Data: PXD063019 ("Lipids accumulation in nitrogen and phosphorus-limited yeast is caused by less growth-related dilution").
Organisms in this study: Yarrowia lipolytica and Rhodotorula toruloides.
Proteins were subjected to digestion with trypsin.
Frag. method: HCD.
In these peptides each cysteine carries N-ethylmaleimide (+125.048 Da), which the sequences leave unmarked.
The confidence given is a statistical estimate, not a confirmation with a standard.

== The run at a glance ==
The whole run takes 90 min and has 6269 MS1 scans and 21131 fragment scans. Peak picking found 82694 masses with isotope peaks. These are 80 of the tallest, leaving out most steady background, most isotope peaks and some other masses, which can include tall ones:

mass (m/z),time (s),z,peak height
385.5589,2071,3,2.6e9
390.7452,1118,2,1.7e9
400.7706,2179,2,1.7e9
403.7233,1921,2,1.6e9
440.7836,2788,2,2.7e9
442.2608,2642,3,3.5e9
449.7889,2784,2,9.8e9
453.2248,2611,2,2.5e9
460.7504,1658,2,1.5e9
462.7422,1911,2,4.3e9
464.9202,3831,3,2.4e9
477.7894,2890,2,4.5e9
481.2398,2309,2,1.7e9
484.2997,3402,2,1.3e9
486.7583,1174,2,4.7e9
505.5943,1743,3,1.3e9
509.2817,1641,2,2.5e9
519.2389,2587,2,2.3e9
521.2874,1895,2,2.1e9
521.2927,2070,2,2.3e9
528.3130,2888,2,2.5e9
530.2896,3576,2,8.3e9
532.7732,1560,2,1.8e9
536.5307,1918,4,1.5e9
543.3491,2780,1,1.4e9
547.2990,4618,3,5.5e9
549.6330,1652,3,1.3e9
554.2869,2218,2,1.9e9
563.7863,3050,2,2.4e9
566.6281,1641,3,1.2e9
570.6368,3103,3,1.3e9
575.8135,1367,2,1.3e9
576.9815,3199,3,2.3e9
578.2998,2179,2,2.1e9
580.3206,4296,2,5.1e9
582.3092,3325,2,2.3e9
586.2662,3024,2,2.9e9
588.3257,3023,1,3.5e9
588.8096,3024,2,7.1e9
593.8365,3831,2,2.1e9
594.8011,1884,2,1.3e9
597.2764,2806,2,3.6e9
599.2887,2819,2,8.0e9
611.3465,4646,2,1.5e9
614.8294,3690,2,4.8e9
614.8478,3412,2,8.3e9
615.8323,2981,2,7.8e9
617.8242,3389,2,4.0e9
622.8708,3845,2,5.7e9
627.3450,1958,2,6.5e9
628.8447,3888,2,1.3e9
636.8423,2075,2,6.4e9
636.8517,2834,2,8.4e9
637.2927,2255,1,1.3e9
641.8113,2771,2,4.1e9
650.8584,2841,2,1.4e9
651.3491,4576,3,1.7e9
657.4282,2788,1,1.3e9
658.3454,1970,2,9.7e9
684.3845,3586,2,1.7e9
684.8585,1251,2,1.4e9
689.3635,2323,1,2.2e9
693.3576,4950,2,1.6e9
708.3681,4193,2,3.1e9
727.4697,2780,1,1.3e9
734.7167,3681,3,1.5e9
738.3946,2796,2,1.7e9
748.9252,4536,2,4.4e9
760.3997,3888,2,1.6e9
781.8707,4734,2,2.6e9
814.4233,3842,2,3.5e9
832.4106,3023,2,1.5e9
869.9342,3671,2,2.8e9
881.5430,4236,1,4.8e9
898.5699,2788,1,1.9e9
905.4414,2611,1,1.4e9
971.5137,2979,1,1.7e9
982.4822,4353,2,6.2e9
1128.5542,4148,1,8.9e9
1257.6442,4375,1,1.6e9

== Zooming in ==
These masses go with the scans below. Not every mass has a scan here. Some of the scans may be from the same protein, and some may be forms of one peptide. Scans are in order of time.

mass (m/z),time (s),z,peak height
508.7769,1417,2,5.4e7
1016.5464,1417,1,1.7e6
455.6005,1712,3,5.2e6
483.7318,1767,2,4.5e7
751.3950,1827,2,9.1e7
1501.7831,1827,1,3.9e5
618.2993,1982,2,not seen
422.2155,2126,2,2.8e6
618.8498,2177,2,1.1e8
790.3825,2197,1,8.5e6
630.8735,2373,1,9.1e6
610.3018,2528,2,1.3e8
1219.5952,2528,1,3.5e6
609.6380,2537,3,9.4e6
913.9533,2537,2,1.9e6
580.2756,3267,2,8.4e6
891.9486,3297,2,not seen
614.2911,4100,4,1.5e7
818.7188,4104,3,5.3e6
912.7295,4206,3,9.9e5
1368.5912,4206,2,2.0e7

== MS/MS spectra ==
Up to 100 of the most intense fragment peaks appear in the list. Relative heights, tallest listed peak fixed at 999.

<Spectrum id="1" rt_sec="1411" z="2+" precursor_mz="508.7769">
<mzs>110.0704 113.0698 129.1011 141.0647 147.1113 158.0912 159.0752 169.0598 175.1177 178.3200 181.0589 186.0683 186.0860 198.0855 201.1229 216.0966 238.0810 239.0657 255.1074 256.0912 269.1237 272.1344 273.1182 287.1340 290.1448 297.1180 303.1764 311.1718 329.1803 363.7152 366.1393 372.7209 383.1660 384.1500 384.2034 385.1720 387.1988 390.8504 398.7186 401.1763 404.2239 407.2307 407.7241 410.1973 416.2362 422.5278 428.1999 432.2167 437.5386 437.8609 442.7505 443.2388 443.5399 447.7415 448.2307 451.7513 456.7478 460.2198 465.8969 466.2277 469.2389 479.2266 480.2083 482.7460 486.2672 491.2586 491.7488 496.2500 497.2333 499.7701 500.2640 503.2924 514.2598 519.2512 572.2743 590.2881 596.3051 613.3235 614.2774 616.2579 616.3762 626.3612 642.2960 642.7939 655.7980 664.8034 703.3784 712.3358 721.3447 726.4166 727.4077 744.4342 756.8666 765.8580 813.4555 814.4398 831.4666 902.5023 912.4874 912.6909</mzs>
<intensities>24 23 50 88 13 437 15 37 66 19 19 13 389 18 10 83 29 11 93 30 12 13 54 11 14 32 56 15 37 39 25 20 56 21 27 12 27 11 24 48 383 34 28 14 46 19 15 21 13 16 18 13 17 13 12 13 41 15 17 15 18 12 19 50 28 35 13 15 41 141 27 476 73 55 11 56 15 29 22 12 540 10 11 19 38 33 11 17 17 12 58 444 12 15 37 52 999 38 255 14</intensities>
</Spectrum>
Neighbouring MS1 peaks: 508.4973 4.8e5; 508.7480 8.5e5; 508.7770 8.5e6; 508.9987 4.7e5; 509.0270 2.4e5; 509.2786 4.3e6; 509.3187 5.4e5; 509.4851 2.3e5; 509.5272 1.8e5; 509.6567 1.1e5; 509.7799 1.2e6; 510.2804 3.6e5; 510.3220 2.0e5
Peptide call: NASQLVTQR 0.99
Protein: Prohibitin (AAT19DRAFT_9801, A0A2T0A100)
Fragment annotation: y7 = 831.4666, y5 = 616.3762, y4 = 503.2924, y6 = 744.4342, a2 = 158.0912, b2 = 186.0860, y3 = 404.2239, precursor-H2O²⁺ = 499.7701, b3-H2O = 255.1074, internal AS-H2O = 141.0647, internal SQ = 216.0966, b5 = 514.2598, y1 = 175.1177, y6-NH3 = 727.4077, b4-H2O = 383.1660, y2 = 303.1764, b3 = 273.1182, y7-NH3 = 814.4398, b4 = 401.1763, y7²⁺ = 416.2362, b5-NH3 = 497.2333, y6-H2O²⁺ = 363.7152, y8 = 902.5023, b2-NH3 = 169.0598, y7-H2O = 813.4555, internal SQL = 329.1803, y7-H2O²⁺ = 407.2307, b3-NH3 = 256.0912, b6 = 613.3235, y4-NH3 = 486.2672, y7-NH3²⁺ = 407.7241, y3-NH3 = 387.1988, precursor-NH3²⁺ = 500.2640, b4-NH3 = 384.1500, y6²⁺ = 372.7209, y8-H2O²⁺ = 442.7505, internal SQ-H2O = 198.0855, internal AS = 159.0752, b5-H2O = 496.2500, b6-NH3 = 596.3051, internal SQL-H2O = 311.1718, y8²⁺ = 451.7513, y8-NH3²⁺ = 443.2388, internal ASQ-H2O = 269.1237, y6-H2O = 726.4166, internal ASQ = 287.1340, internal VT = 201.1229

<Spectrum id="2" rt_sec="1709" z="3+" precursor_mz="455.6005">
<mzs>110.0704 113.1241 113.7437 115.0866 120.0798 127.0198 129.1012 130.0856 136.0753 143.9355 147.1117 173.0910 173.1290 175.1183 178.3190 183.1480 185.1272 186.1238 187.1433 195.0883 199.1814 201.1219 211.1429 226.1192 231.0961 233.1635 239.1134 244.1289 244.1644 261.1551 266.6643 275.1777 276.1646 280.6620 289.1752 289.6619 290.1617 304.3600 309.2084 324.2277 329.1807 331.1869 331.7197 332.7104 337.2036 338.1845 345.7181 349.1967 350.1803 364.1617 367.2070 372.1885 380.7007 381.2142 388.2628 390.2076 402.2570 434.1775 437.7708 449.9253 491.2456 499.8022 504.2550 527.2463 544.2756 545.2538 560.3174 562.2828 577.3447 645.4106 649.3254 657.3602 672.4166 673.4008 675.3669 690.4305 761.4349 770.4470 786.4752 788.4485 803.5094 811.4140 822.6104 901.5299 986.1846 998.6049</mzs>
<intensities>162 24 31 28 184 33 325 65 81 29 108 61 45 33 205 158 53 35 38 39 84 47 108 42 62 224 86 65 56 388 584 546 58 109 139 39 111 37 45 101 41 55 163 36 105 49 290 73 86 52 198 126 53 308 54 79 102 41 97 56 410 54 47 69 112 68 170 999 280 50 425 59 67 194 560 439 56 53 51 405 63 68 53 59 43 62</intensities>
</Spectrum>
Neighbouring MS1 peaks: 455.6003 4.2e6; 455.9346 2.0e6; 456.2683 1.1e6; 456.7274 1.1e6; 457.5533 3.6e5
Peptide call: KTHPLLIATENK 0.99
Protein: Heparinase II/III-like C-terminal domain-containing protein (AAT19DRAFT_14453, A0A2T0ABP9)
Fragment annotation: y5 = 562.2828, y6 = 675.3669, b6 = 690.4305, y4 = 491.2456, y7 = 788.4485, y2 = 261.1551, y1-H2O = 129.1012, b6²⁺ = 345.7181, b5 = 577.3447, b3 = 367.2070, b6-NH3 = 673.4008, b5-NH3 = 560.3174, Imm-H = 110.0704, internal PL-CO = 183.1480, b5²⁺ = 289.1752, y3-H2O = 372.1885, y5-H2O = 544.2756, b5-NH3²⁺ = 280.6620, internal PL = 211.1429, y1 = 147.1117, b6-NH3²⁺ = 337.2036, b7²⁺ = 402.2570, internal PLL = 324.2277, b8²⁺ = 437.7708, b3-NH3 = 350.1803, internal TH = 239.1134, b3-H2O = 349.1967, y5-NH3 = 545.2538, b6-H2O = 672.4166, y2-NH3 = 244.1289, y1-NH3 = 130.0856, b7 = 803.5094, internal TE = 231.0961, internal AT = 173.0910, y6-H2O = 657.3602, y8 = 901.5299, precursor-NH3³⁺ = 449.9253, y9²⁺ = 499.8022, internal IA = 185.1272, y7-H2O = 770.4470, b7-NH3 = 786.4752, y6²⁺ = 338.1845, y6-H2O²⁺ = 329.1807

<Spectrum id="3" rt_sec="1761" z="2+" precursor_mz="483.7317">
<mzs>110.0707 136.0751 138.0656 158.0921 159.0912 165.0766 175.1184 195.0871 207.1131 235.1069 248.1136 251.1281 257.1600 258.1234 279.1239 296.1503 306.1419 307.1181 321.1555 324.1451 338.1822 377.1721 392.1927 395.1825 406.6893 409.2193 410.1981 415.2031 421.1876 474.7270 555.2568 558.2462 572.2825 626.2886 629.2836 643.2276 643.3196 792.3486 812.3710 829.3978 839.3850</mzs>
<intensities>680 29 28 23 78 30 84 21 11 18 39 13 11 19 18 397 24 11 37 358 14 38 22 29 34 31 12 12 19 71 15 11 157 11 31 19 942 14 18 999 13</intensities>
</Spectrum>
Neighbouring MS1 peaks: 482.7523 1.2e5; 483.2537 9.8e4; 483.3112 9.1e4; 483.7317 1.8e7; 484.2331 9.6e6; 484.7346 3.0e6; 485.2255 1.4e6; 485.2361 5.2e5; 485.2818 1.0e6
Peptide call: HWAYAYR 0.99
Protein: Heparinase II/III-like C-terminal domain-containing protein (AAT19DRAFT_14453, A0A2T0ABP9)
Fragment annotation: y6 = 829.3978, y5 = 643.3196, Imm-H = 110.0707, a2 = 296.1503, b2 = 324.1451, y4 = 572.2825, y1 = 175.1184, Imm-W = 159.0912, precursor-H2O²⁺ = 474.7270, b3-H2O = 377.1721, y2-NH3 = 321.1555, y6-NH3²⁺ = 406.6893, b5 = 629.2836, y3 = 409.2193, b3 = 395.1825, Imm-Y = 136.0751, b5-H2O²⁺ = 306.1419, y1-NH3 = 158.0921, y3-NH3 = 392.1927, internal WA = 258.1234, internal WAY = 421.1876, y6-NH3 = 812.3710, internal AY = 235.1069, y4-NH3 = 555.2568, b6 = 792.3486, y2 = 338.1822, y6²⁺ = 415.2031, internal AY-CO = 207.1131, b4 = 558.2462, y5-NH3 = 626.2886

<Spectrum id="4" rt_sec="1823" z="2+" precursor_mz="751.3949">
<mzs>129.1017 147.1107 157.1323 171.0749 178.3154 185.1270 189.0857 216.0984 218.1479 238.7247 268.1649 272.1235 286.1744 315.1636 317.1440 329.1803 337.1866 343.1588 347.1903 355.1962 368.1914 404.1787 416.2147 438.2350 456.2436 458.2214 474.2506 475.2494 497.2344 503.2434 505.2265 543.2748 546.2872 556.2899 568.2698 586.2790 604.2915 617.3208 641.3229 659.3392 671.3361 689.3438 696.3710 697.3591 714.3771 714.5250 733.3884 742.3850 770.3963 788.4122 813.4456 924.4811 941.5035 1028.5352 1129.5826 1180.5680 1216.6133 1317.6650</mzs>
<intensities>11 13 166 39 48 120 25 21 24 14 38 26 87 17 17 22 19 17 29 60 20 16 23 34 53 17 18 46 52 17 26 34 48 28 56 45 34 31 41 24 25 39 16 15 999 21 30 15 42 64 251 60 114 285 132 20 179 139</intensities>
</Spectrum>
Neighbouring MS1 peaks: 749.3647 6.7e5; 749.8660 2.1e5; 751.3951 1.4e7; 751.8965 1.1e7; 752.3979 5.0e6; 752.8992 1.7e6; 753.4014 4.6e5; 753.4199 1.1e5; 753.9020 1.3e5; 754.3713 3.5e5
Peptide call: AITSTSQVPAAQEAK 0.99
Protein: Nucleoporin protein Ndc1-Nup (AAT19DRAFT_15277, A0A2T0A6T4)
Fragment annotation: y7 = 714.3771, y10 = 1028.5352, y8 = 813.4456, y12 = 1216.6133, a2 = 157.1323, y13 = 1317.6650, y11 = 1129.5826, b2 = 185.1270, y9 = 941.5035, b3 = 286.1744, b8 = 788.4122, b4-H2O = 355.1962, y9-NH3 = 924.4811, internal PAAQEA = 568.2698, b5-H2O = 456.2436, internal PAAQE = 497.2344, y5 = 546.2872, y4 = 475.2494, b8-H2O = 770.3963, internal TS-H2O = 171.0749, b7 = 689.3438, b3-H2O = 268.1649, b6-H2O = 543.2748, y6 = 617.3208, y3 = 347.1903, y11-H2O²⁺ = 556.2899, b7-H2O = 671.3361, internal TS = 189.0857, y13²⁺ = 659.3392, y2 = 218.1479, internal TSQV = 416.2147, y3-H2O = 329.1803, internal SQ = 216.0984, internal PAAQ = 368.1914, b5 = 474.2506, y4-NH3 = 458.2214, internal TSQ = 317.1440, internal SQV = 315.1636, y7-H2O = 696.3710, internal STSQ = 404.1787, precursor-H2O²⁺ = 742.3850, y7-NH3 = 697.3591, y1 = 147.1107, y1-H2O = 129.1017

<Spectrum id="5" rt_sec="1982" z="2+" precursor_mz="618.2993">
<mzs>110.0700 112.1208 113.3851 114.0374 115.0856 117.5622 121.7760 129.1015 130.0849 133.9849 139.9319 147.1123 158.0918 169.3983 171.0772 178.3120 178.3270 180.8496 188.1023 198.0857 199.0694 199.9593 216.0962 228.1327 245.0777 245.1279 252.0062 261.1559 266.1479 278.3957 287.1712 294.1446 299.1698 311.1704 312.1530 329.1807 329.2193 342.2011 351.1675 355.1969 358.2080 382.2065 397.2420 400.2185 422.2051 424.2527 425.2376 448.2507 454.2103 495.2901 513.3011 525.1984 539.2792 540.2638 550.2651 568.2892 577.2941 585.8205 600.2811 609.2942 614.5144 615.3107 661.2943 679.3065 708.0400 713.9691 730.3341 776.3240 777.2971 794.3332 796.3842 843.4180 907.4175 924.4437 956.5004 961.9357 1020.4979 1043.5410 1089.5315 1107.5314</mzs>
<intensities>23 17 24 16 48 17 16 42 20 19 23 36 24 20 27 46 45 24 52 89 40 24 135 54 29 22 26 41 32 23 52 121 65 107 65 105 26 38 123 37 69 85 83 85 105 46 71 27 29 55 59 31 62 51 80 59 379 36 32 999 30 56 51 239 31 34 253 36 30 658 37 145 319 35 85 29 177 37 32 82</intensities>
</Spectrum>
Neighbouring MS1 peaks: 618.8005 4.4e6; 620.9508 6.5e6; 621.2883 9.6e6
Peptide call: QSLLDEQAGM[Oxidation]K 0.99
Protein: BY PROTMAP: gi|472586290|gb|EMS23818.1| rRNA processing protein [Rhodosporidium toruloides NP11] gi|647397624|emb|CDR40811.1| RHTO0S05e07514g1_1 [Rhodosporidium toruloides] (FGENESH: predicted gene_12.169, A0A0K3CME6)
Fragment annotation: precursor-H2O²⁺ = 609.2942, y7 = 794.3332, y8 = 907.4175, y7-CH4SO = 730.3341, y6 = 679.3065, y9 = 1020.4979, y8-CH4SO = 843.4180, b2 = 216.0962, y3 = 351.1675, y2 = 294.1446, b3-H2O = 311.1704, y4 = 422.2051, b3 = 329.1807, b2-H2O = 198.0857, y9-CH4SO = 956.5004, y10 = 1107.5314, y5 = 550.2651, b4-NH3 = 425.2376, y4-CH4SO = 358.2080, b3-NH3 = 312.1530, b5-H2O = 539.2792, y6-CH4SO = 615.3107, a2 = 188.1023, y3-CH4SO = 287.1712, y6-H2O = 661.2943, b5-NH3 = 540.2638, b4-H2O = 424.2527, y1-H2O = 129.1015, b2-NH3 = 199.0694, internal LLD = 342.2011, b7-H2O = 796.3842, y1 = 147.1123, y7-H2O = 776.3240, b9-H2O = 924.4437, y10-H2O = 1089.5315, y7-NH3 = 777.2971, y8²⁺ = 454.2103, internal DE = 245.0777, y1-NH3 = 130.0849

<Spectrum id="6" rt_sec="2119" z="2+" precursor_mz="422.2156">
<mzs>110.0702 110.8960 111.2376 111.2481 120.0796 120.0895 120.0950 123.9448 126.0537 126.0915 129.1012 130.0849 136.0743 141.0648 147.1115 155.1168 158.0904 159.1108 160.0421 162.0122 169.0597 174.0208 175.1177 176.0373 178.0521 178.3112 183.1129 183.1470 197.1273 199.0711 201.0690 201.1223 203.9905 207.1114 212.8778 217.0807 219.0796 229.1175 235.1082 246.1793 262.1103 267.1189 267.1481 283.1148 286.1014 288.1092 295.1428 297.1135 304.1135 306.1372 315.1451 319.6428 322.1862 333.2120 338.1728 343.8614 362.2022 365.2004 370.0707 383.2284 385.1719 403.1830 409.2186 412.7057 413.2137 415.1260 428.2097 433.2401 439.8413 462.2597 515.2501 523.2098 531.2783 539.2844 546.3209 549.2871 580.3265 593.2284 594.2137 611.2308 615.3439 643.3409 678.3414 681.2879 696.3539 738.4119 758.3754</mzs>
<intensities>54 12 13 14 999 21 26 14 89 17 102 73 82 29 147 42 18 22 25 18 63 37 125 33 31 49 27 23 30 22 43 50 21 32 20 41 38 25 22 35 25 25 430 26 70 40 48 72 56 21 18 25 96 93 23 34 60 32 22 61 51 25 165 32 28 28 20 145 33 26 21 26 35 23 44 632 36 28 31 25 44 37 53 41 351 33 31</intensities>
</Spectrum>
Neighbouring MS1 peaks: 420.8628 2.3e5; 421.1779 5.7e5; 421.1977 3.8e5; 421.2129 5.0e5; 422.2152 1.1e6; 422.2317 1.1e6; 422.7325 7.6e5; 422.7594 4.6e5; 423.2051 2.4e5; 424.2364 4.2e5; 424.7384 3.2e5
Peptide call: FFSESVK 0.95
Protein: MMS19 nucleotide excision repair protein (AAT19DRAFT_9182, A0A2T0AJE4)
Fragment annotation: Imm-F = 120.0796, y5 = 549.2871, a2 = 267.1481, y6 = 696.3539, y1 = 147.1115, y1-H2O = 129.1012, y3 = 333.2120, y1-NH3 = 130.0849, internal SES-H2O = 286.1014, internal SES = 304.1135, y6-H2O = 678.3414, b2 = 295.1428, internal SE = 217.0807, y2 = 246.1793, y5-H2O = 531.2783, internal FS-CO = 207.1114, precursor-H2O²⁺ = 413.2137, y4 = 462.2597, internal SESV = 403.1830, internal FS = 235.1082, internal SE-H2O = 199.0711

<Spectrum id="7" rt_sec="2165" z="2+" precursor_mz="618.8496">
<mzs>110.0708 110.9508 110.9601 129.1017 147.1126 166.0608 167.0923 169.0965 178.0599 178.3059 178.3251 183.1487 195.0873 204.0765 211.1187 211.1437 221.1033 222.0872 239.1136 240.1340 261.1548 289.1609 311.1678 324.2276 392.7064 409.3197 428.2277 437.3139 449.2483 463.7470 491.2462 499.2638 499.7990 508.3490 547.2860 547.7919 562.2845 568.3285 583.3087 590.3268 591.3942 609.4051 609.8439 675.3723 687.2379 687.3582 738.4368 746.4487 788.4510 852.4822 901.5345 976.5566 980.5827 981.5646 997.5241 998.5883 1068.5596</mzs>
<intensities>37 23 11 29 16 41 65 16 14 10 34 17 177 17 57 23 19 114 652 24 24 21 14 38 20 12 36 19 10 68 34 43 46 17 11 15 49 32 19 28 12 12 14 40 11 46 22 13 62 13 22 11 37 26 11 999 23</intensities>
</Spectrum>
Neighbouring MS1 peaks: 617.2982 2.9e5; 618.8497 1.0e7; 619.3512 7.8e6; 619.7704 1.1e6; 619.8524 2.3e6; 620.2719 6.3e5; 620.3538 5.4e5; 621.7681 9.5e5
Compared with scan 2, the neutral mass is about 128.10 Da lighter. Recurring here: scan 2's y1, y2, y4, y5, y6, y7, y8 and y9²⁺. Shifted by that mass: scan 2's b3 to 239.1136 (b2 here), b5 to 449.2483 (b4 here).
Peptide call: THPLLIATENK 0.99
Protein: Heparinase II/III-like C-terminal domain-containing protein (AAT19DRAFT_14453, A0A2T0ABP9)
Fragment annotation: y9 = 998.5883, b2 = 239.1136, y7 = 788.4510, a2 = 211.1187, y5 = 562.2845, y9²⁺ = 499.7990, y6 = 675.3723, internal PLL = 324.2276, Imm-H = 110.0708, y9-H2O = 980.5827, y4 = 491.2462, y10²⁺ = 568.3285, y1-H2O = 129.1017, y9-NH3 = 981.5646, y2 = 261.1548, internal PL = 211.1437, y8 = 901.5345, internal PLLI = 437.3139, b2-H2O = 221.1033, internal PLLIA = 508.3490, internal PL-CO = 183.1487, y1 = 147.1126, precursor-H2O²⁺ = 609.8439, b7 = 746.4487, b9 = 976.5566, b4 = 449.2483

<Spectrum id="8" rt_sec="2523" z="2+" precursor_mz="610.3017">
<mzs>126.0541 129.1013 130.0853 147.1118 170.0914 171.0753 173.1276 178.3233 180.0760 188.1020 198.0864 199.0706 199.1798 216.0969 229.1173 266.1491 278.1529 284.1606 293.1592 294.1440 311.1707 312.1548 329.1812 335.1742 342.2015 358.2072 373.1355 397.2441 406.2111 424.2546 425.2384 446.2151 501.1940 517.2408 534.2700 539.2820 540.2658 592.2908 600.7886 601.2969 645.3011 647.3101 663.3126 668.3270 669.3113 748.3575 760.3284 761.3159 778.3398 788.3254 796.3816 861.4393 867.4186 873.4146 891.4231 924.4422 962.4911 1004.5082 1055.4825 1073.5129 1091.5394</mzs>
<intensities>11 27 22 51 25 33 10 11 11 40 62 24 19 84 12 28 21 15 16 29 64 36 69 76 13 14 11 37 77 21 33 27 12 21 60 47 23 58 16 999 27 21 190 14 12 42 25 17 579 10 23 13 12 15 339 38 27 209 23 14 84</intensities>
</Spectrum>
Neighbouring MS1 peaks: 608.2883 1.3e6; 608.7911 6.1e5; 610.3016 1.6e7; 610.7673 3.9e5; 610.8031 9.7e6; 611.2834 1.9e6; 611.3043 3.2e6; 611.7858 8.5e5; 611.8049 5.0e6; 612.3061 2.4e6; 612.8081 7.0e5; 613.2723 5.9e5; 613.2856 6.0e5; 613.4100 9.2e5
Relative to scan 5, this peptide measures about 16.00 Da lighter. The peaks in common include scan 5's b2, b3 and y1. Shifted by that mass: that scan's y2 to 278.1529, y3 to 335.1742, y4 to 406.2111, y5 to 534.2700, y6 to 663.3126.
Peptide call: QSLLDEQAGMK 0.99
Protein: BY PROTMAP: gi|472586290|gb|EMS23818.1| rRNA processing protein [Rhodosporidium toruloides NP11] gi|647397624|emb|CDR40811.1| RHTO0S05e07514g1_1 [Rhodosporidium toruloides] (FGENESH: predicted gene_12.169, A0A0K3CME6)
Fragment annotation: precursor-H2O²⁺ = 601.2969, y7 = 778.3398, y8 = 891.4231, y9 = 1004.5082, y6 = 663.3126, y10 = 1091.5394, b2 = 216.0969, y4 = 406.2111, y3 = 335.1742, b3 = 329.1812, b3-H2O = 311.1707, b2-H2O = 198.0864, y5 = 534.2700, y1 = 147.1118, b5-H2O = 539.2820, a2 = 188.1020, b9-H2O = 924.4422, b3-NH3 = 312.1548, b4-NH3 = 425.2384, y8²⁺ = 446.2151, y1-H2O = 129.1013, y6-H2O = 645.3011, y7-H2O = 760.3284, b2-NH3 = 199.0706, b10-H2O = 1055.4825, b7-H2O = 796.3816, b5-NH3 = 540.2658, y1-NH3 = 130.0853, y2 = 278.1529, b4-H2O = 424.2546, y5-NH3 = 517.2408, y7-NH3 = 761.3159, y8-H2O = 873.4146, b6-H2O = 668.3270, internal LLD = 342.2015, b6-NH3 = 669.3113, b8-H2O = 867.4186, internal LD = 229.1173, internal DEQ = 373.1355

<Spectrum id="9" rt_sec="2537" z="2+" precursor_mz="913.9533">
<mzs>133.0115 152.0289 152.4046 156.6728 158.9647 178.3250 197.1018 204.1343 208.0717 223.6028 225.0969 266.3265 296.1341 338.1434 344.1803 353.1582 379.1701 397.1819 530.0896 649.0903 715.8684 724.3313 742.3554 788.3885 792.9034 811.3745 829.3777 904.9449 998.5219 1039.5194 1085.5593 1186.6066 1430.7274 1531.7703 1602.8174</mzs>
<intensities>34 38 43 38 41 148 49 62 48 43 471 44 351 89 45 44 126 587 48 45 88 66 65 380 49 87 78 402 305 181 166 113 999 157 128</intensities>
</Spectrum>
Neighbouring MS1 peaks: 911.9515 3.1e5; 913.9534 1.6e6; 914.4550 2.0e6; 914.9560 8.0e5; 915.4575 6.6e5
Peptide call: SHATPFTSPLPSSAQNGK 0.90
Protein: Peroxisomal ATPase PEX6 (AAT19DRAFT_10571, A0A2S9ZZ64)
Fragment annotation: y14 = 1430.7274, b4 = 397.1819, b2 = 225.0969, precursor-H2O²⁺ = 904.9449, y8 = 788.3885, b3 = 296.1341, y10 = 998.5219, b10 = 1039.5194, y11 = 1085.5593, y15 = 1531.7703, y16 = 1602.8174, b4-H2O = 379.1701, y12 = 1186.6066, y14²⁺ = 715.8684, b8-H2O = 811.3745, b8 = 829.3777, b7-H2O = 724.3313, b7 = 742.3554, y2 = 204.1343, y16-H2O²⁺ = 792.9034, a2 = 197.1018

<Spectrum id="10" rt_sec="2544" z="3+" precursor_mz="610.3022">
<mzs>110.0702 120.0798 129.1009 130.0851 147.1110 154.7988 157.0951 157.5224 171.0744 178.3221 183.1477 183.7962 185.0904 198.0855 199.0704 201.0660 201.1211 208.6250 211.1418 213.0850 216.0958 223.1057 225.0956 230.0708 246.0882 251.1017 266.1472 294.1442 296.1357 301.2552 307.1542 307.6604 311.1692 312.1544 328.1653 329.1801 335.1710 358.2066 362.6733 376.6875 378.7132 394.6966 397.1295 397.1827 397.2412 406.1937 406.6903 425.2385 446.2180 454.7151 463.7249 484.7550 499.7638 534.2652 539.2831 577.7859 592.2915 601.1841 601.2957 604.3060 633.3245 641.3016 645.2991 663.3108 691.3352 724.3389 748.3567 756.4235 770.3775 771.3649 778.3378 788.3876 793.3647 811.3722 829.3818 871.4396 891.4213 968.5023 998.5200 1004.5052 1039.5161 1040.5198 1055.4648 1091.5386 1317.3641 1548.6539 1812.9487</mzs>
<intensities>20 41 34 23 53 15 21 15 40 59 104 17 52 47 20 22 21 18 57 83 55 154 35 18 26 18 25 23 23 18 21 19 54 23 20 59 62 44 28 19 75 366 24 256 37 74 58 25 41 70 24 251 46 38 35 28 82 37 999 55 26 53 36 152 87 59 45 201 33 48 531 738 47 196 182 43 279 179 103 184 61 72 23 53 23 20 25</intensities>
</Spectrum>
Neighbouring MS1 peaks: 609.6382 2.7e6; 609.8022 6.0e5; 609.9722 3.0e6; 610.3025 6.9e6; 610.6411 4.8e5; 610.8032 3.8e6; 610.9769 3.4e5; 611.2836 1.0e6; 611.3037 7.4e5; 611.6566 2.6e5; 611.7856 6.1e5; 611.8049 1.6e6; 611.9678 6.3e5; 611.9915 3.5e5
Peptide call: SHATPFTSPLPSSAQNGK via the M+2 peak 0.90
Protein: Peroxisomal ATPase PEX6 (AAT19DRAFT_10571, A0A2S9ZZ64)
Fragment annotation: y8 = 788.3876, y8²⁺ = 394.6966, b4 = 397.1827, b8-H2O = 811.3722, b8 = 829.3818, y10 = 998.5200, y7 = 691.3352, b8-H2O²⁺ = 406.1937, b10 13C = 1040.5198, b9-H2O²⁺ = 454.7151, b10 = 1039.5161, b7-H2O = 724.3389, y6 = 604.3060, y1 = 147.1110, b6 = 641.3016, y8-NH3 = 771.3649, y10²⁺ = 499.7638, Imm-F = 120.0798, b2 = 225.0956, y1-H2O = 129.1009, y8-H2O = 770.3775, b7-H2O²⁺ = 362.6733, b9²⁺ = 463.7249, y1-NH3 = 130.0851, b3 = 296.1357, b6-H2O²⁺ = 312.1544, y6-NH3²⁺ = 294.1442, Imm-H = 110.0702

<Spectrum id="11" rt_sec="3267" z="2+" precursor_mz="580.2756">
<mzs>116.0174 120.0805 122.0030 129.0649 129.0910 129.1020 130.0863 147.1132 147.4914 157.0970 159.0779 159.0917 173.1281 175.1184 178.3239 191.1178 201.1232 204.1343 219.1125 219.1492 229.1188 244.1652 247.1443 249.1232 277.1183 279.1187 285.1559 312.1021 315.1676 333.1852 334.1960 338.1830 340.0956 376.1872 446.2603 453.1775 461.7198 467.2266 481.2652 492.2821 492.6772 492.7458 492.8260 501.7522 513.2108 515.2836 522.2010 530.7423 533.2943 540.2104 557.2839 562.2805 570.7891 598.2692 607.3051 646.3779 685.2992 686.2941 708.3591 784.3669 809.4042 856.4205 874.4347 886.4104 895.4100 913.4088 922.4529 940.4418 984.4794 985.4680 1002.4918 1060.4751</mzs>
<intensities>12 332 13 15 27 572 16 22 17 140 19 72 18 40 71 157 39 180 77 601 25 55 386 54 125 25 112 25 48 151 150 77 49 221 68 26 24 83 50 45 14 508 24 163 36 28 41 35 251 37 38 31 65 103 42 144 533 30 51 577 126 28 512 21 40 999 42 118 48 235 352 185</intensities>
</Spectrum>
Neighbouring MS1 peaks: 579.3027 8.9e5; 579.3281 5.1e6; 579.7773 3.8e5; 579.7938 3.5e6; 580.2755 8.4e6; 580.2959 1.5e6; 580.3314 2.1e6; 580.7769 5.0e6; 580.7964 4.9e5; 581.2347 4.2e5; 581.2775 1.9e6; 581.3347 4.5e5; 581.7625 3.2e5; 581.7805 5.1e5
Peptide call: VFEVSMEYR 0.99
Protein: Nucleoporin protein Ndc1-Nup (AAT19DRAFT_15277, A0A2T0A6T4)
Fragment annotation: y7 = 913.4088, a2 = 219.1492, y6 = 784.3669, y5 = 685.2992, b2 = 247.1443, Imm-F = 120.0805, b3 = 376.1872, y8 = 1060.4751, internal FE = 277.1183, y4 = 598.2692, y3 = 467.2266, y2 = 338.1830, internal FE-CO = 249.1232, y1 = 175.1184, internal EV-CO = 201.1232, y8²⁺ = 530.7423, internal EV = 229.1188
Further peaks fit a co-eluting peptide: GVQCLSLEGK, charge 2, m/z 579.79; its peaks: y1 = 147.1132, b2 = 157.0970, y2 = 204.1343, b3 = 285.1559, y4 = 446.2603, b4 = 513.2108, y5 = 533.2943, y6 = 646.3779, y7 = 874.4347, y8 = 1002.4918

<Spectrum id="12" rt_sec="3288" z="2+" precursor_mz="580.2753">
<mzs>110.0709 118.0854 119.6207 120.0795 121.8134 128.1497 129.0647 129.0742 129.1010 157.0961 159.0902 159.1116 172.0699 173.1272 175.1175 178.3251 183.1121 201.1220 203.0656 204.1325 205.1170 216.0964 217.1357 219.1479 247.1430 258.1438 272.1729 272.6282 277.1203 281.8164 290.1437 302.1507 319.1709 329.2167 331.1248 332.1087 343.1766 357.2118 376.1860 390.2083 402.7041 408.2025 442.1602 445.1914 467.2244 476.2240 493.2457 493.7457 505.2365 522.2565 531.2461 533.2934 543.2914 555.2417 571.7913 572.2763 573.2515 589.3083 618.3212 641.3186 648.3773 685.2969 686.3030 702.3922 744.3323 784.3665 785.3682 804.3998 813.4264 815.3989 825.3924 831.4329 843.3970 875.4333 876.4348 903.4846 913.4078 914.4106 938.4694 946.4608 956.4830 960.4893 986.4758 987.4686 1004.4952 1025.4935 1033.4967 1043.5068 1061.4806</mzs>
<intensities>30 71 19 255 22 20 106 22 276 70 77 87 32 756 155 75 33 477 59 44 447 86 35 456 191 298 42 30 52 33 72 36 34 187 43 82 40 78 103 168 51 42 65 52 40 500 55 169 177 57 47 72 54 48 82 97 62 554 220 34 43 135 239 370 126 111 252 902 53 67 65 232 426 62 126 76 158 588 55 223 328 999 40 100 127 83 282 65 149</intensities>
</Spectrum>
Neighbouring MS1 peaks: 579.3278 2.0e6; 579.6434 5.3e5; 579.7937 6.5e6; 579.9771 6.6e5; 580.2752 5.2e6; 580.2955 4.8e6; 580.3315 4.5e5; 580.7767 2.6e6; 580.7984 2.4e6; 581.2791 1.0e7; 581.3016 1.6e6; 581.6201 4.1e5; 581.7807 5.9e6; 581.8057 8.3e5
The same precursor as scan 11 and at about the same time. The peaks in common include scan 11's b2, b3, y1, y3, y5, y6 and y7.
Peptide call: VFEVSMEYR 0.90
Protein: Nucleoporin protein Ndc1-Nup (AAT19DRAFT_15277, A0A2T0A6T4)
Fragment annotation: a2 = 219.1479, Imm-F = 120.0795, b2 = 247.1430, y7 = 913.4078, y1 = 175.1175, y5 = 685.2969, y6 = 784.3665, b3 = 376.1860, y3 = 467.2244

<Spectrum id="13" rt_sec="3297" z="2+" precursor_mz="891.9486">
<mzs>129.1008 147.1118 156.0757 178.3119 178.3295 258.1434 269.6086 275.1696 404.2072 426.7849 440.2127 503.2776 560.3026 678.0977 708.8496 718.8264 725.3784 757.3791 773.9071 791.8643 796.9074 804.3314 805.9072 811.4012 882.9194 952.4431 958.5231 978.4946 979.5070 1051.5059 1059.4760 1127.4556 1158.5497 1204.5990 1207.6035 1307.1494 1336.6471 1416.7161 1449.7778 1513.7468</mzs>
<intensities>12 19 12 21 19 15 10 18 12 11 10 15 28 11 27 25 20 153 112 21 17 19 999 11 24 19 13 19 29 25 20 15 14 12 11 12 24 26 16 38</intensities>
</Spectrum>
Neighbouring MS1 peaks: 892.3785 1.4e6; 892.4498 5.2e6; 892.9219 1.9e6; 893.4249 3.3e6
Peptide call: TAPPPDM[Oxidation]VAEVVGVEQK 0.99
Protein: Nucleoporin protein Ndc1-Nup (AAT19DRAFT_15277, A0A2T0A6T4)
Fragment annotation: y15²⁺ = 805.9072, y14²⁺ = 757.3791, y15-CH4SO²⁺ = 773.9071, y14 = 1513.7468, y5 = 560.3026, y13²⁺ = 708.8496, y13 = 1416.7161, y14-CH4SO²⁺ = 725.3784, y1 = 147.1118, y2 = 275.1696, y15-H2O²⁺ = 796.9074, y2-NH3 = 258.1434, y4 = 503.2776, y9 = 958.5231, y11 = 1204.5990, y3 = 404.2072, y1-H2O = 129.1008

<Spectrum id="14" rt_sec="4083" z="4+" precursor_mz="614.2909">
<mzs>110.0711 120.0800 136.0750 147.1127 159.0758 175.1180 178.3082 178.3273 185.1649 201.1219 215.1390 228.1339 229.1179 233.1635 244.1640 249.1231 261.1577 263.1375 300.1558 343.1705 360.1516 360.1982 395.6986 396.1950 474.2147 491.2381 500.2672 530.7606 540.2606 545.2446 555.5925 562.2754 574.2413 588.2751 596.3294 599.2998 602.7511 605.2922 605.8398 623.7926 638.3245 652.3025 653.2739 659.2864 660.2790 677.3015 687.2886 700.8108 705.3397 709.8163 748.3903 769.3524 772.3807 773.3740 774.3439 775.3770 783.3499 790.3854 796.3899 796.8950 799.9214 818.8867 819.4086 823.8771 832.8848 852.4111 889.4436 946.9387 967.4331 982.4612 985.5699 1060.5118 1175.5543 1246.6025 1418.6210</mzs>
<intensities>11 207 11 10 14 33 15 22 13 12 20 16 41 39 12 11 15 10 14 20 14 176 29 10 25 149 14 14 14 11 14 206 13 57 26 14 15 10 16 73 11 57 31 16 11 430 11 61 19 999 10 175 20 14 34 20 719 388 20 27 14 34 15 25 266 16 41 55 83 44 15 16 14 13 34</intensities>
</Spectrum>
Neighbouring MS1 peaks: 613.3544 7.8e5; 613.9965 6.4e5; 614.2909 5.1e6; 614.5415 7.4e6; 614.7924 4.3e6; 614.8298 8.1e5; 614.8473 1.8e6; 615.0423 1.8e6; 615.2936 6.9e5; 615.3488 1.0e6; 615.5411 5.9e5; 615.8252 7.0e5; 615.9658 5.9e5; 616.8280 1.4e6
Peptide call: LTGHQTHGDLDAGDFVLDAMGQR 0.99
Protein: Heparinase II/III-like C-terminal domain-containing protein (AAT19DRAFT_14453, A0A2T0ABP9)
Fragment annotation: b14²⁺ = 709.8163, b15²⁺ = 783.3499, y6 = 677.3015, y7 = 790.3854, b16²⁺ = 832.8848, Imm-F = 120.0800, y5 = 562.2754, y3 = 360.1982, y4 = 491.2381, b12²⁺ = 623.7926, b14-H2O²⁺ = 700.8108, b11²⁺ = 588.2751, b13²⁺ = 652.3025, b18²⁺ = 946.9387, b19²⁺ = 982.4612, internal DL = 229.1179, b15-H2O²⁺ = 774.3439, b14 = 1418.6210, y1 = 175.1180, y7²⁺ = 395.6986, b16-H2O²⁺ = 823.8771, b9²⁺ = 474.2147, b2 = 215.1390, y3-NH3 = 343.1705, y7-H2O = 772.3807, b7 = 775.3770, y6-H2O = 659.2864, b10 = 1060.5118, internal TG = 159.0758, internal LDA = 300.1558, b16³⁺ = 555.5925, b10²⁺ = 530.7606, internal DL-CO = 201.1219, a3 = 244.1640, y5-NH3 = 545.2446, b6 = 638.3245, Imm-H = 110.0711, y6-NH3 = 660.2790

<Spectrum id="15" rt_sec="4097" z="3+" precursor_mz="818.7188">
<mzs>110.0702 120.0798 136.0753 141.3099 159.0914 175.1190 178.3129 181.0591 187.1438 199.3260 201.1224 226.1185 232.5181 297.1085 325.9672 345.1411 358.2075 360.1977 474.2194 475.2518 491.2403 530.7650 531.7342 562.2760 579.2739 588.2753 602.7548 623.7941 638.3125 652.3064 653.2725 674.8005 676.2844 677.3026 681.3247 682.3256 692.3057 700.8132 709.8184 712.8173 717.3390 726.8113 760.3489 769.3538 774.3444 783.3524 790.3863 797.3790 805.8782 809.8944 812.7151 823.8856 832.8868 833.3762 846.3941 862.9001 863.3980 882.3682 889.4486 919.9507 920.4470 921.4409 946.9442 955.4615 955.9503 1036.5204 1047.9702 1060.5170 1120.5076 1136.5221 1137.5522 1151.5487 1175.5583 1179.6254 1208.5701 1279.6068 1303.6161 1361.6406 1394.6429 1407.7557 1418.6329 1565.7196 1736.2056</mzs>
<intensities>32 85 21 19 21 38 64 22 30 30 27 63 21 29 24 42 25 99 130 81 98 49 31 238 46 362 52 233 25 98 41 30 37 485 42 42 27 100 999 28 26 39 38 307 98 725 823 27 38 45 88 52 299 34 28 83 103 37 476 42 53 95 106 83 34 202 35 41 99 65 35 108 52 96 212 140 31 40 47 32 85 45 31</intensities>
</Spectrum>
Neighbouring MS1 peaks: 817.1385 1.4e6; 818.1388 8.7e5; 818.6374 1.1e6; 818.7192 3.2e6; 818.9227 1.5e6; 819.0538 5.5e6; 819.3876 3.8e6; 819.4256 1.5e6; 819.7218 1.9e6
Same neutral mass as scan 14, at another charge and at about the same time. The peaks in common include that scan's b16²⁺, b18²⁺, y1, y3, y4, y5, y6 and y7.
Peptide call: LTGHQTHGDLDAGDFVLDAMGQR 0.99
Protein: Heparinase II/III-like C-terminal domain-containing protein (AAT19DRAFT_14453, A0A2T0ABP9)
Fragment annotation: b14²⁺ = 709.8184, y7 = 790.3863, b15²⁺ = 783.3524, y6 = 677.3026, y8 = 889.4486, b11²⁺ = 588.2753, b16²⁺ = 832.8868, y5 = 562.2760, b12²⁺ = 623.7941, y11 = 1208.5701, y9 = 1036.5204, y12 = 1279.6068, b9²⁺ = 474.2194, y10 = 1151.5487, b18²⁺ = 946.9442, b14-H2O²⁺ = 700.8132, y21²⁺ = 1120.5076, y3 = 360.1977, b13²⁺ = 652.3064, b15-H2O²⁺ = 774.3444, y4 = 491.2403, precursor-H2O³⁺ = 812.7151, b14 = 1418.6329, Imm-F = 120.0798, internal DFVL = 475.2518, b16-H2O²⁺ = 823.8856, b11 = 1175.5583, b10²⁺ = 530.7650, y13 = 1394.6429, b11-H2O²⁺ = 579.2739, b10 = 1060.5170, y1 = 175.1190, b20²⁺ = 1047.9702, Imm-H = 110.0702, b13 = 1303.6161, a2 = 187.1438

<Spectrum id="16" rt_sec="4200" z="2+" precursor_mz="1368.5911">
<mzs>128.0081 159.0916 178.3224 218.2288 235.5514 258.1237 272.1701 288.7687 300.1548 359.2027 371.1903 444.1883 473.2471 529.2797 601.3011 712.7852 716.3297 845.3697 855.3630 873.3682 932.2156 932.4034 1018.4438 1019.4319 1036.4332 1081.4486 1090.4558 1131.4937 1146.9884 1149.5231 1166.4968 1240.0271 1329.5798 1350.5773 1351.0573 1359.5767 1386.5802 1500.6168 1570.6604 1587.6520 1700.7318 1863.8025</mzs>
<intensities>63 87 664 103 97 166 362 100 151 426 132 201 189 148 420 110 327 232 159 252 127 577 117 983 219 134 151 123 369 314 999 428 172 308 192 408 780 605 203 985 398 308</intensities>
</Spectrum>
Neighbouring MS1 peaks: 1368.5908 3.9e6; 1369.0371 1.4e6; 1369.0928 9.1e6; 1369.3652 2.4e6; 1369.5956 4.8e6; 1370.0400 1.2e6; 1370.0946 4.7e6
Peptide call: WAGELGSGDYLSNGYFSSEDQNSPR 0.98
Protein: Heparinase II/III-like C-terminal domain-containing protein (AAT19DRAFT_14453, A0A2T0ABP9)
Fragment annotation: y10 = 1166.4968, y14 = 1587.6520, y9 = 1019.4319, y12 = 1386.5802, y13 = 1500.6168, y8 = 932.4034, y23²⁺ = 1240.0271, y3 = 359.2027, y5 = 601.3011, precursor-H2O²⁺ = 1359.5767, y15 = 1700.7318, y21²⁺ = 1146.9884, y2 = 272.1701, y6 = 716.3297, b11 = 1149.5231, b13 = 1350.5773, y16 = 1863.8025, b9 = 873.3682, y7 = 845.3697, b10 = 1036.4332, b15 = 1570.6604, b4 = 444.1883, y4 = 473.2471, y11 = 1329.5798, b2 = 258.1237, b9-H2O = 855.3630, y20²⁺ = 1090.4558, internal GEL = 300.1548, y20-H2O²⁺ = 1081.4486, internal AGEL = 371.1903, b11-H2O = 1131.4937, y18²⁺ = 1018.4438, Imm-W = 159.0916

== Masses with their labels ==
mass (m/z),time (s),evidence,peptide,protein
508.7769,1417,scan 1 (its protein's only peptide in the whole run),NASQLVTQR,Prohibitin (A0A2T0A100) (rests on one peptide)
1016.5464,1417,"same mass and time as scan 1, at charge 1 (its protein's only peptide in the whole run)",NASQLVTQR,Prohibitin (A0A2T0A100) (rests on one peptide)
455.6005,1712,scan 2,KTHPLLIATENK,Heparinase II/III-like C-terminal domain-containing protein (A0A2T0ABP9)
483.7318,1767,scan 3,HWAYAYR,Heparinase II/III-like C-terminal domain-containing protein (A0A2T0ABP9)
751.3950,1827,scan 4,AITSTSQVPAAQEAK,Nucleoporin protein Ndc1-Nup (A0A2T0A6T4)
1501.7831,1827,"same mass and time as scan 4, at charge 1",AITSTSQVPAAQEAK,Nucleoporin protein Ndc1-Nup (A0A2T0A6T4)
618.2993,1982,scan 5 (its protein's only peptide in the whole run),QSLLDEQAGM[Oxidation]K,BY PROTMAP: gi|472586290|gb|EMS23818.1| rRNA processing protein [Rhodosporidium toruloides NP11] gi|647397624|emb|CDR40811.1| RHTO0S05e07514g1_1 [Rhodosporidium toruloides] (A0A0K3CME6) (rests on one peptide)
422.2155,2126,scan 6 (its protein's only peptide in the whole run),FFSESVK,MMS19 nucleotide excision repair protein (A0A2T0AJE4) (rests on one peptide)
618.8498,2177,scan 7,THPLLIATENK,Heparinase II/III-like C-terminal domain-containing protein (A0A2T0ABP9)
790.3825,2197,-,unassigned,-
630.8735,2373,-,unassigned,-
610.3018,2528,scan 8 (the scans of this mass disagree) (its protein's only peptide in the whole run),QSLLDEQAGMK,BY PROTMAP: gi|472586290|gb|EMS23818.1| rRNA processing protein [Rhodosporidium toruloides NP11] gi|647397624|emb|CDR40811.1| RHTO0S05e07514g1_1 [Rhodosporidium toruloides] (A0A0K3CME6) (rests on one peptide)
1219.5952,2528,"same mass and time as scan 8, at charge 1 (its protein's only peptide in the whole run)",QSLLDEQAGMK,BY PROTMAP: gi|472586290|gb|EMS23818.1| rRNA processing protein [Rhodosporidium toruloides NP11] gi|647397624|emb|CDR40811.1| RHTO0S05e07514g1_1 [Rhodosporidium toruloides] (A0A0K3CME6) (rests on one peptide)
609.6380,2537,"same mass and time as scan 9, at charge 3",SHATPFTSPLPSSAQNGK,Peroxisomal ATPase PEX6 (A0A2S9ZZ64)
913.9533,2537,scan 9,SHATPFTSPLPSSAQNGK,Peroxisomal ATPase PEX6 (A0A2S9ZZ64)
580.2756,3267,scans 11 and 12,VFEVSMEYR,Nucleoporin protein Ndc1-Nup (A0A2T0A6T4)
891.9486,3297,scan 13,TAPPPDM[Oxidation]VAEVVGVEQK,Nucleoporin protein Ndc1-Nup (A0A2T0A6T4)
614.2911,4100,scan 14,LTGHQTHGDLDAGDFVLDAMGQR,Heparinase II/III-like C-terminal domain-containing protein (A0A2T0ABP9)
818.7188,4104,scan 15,LTGHQTHGDLDAGDFVLDAMGQR,Heparinase II/III-like C-terminal domain-containing protein (A0A2T0ABP9)
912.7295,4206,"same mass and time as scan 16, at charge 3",WAGELGSGDYLSNGYFSSEDQNSPR,Heparinase II/III-like C-terminal domain-containing protein (A0A2T0ABP9)
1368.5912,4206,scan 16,WAGELGSGDYLSNGYFSSEDQNSPR,Heparinase II/III-like C-terminal domain-containing protein (A0A2T0ABP9)

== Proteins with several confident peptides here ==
- Scans 2, 3, 7, 14, 15 and 16: 5 peptides of Heparinase II/III-like C-terminal domain-containing protein (AAT19DRAFT_14453, A0A2T0ABP9). These scans cover residues 167-178, 238-244 and 551-598 of its 810 residues.
- Scans 4, 11, 12 and 13: 3 peptides of Nucleoporin protein Ndc1-Nup (AAT19DRAFT_15277, A0A2T0A6T4). These scans cover residues 464-478, 519-535 and 548-556 of its 684 residues.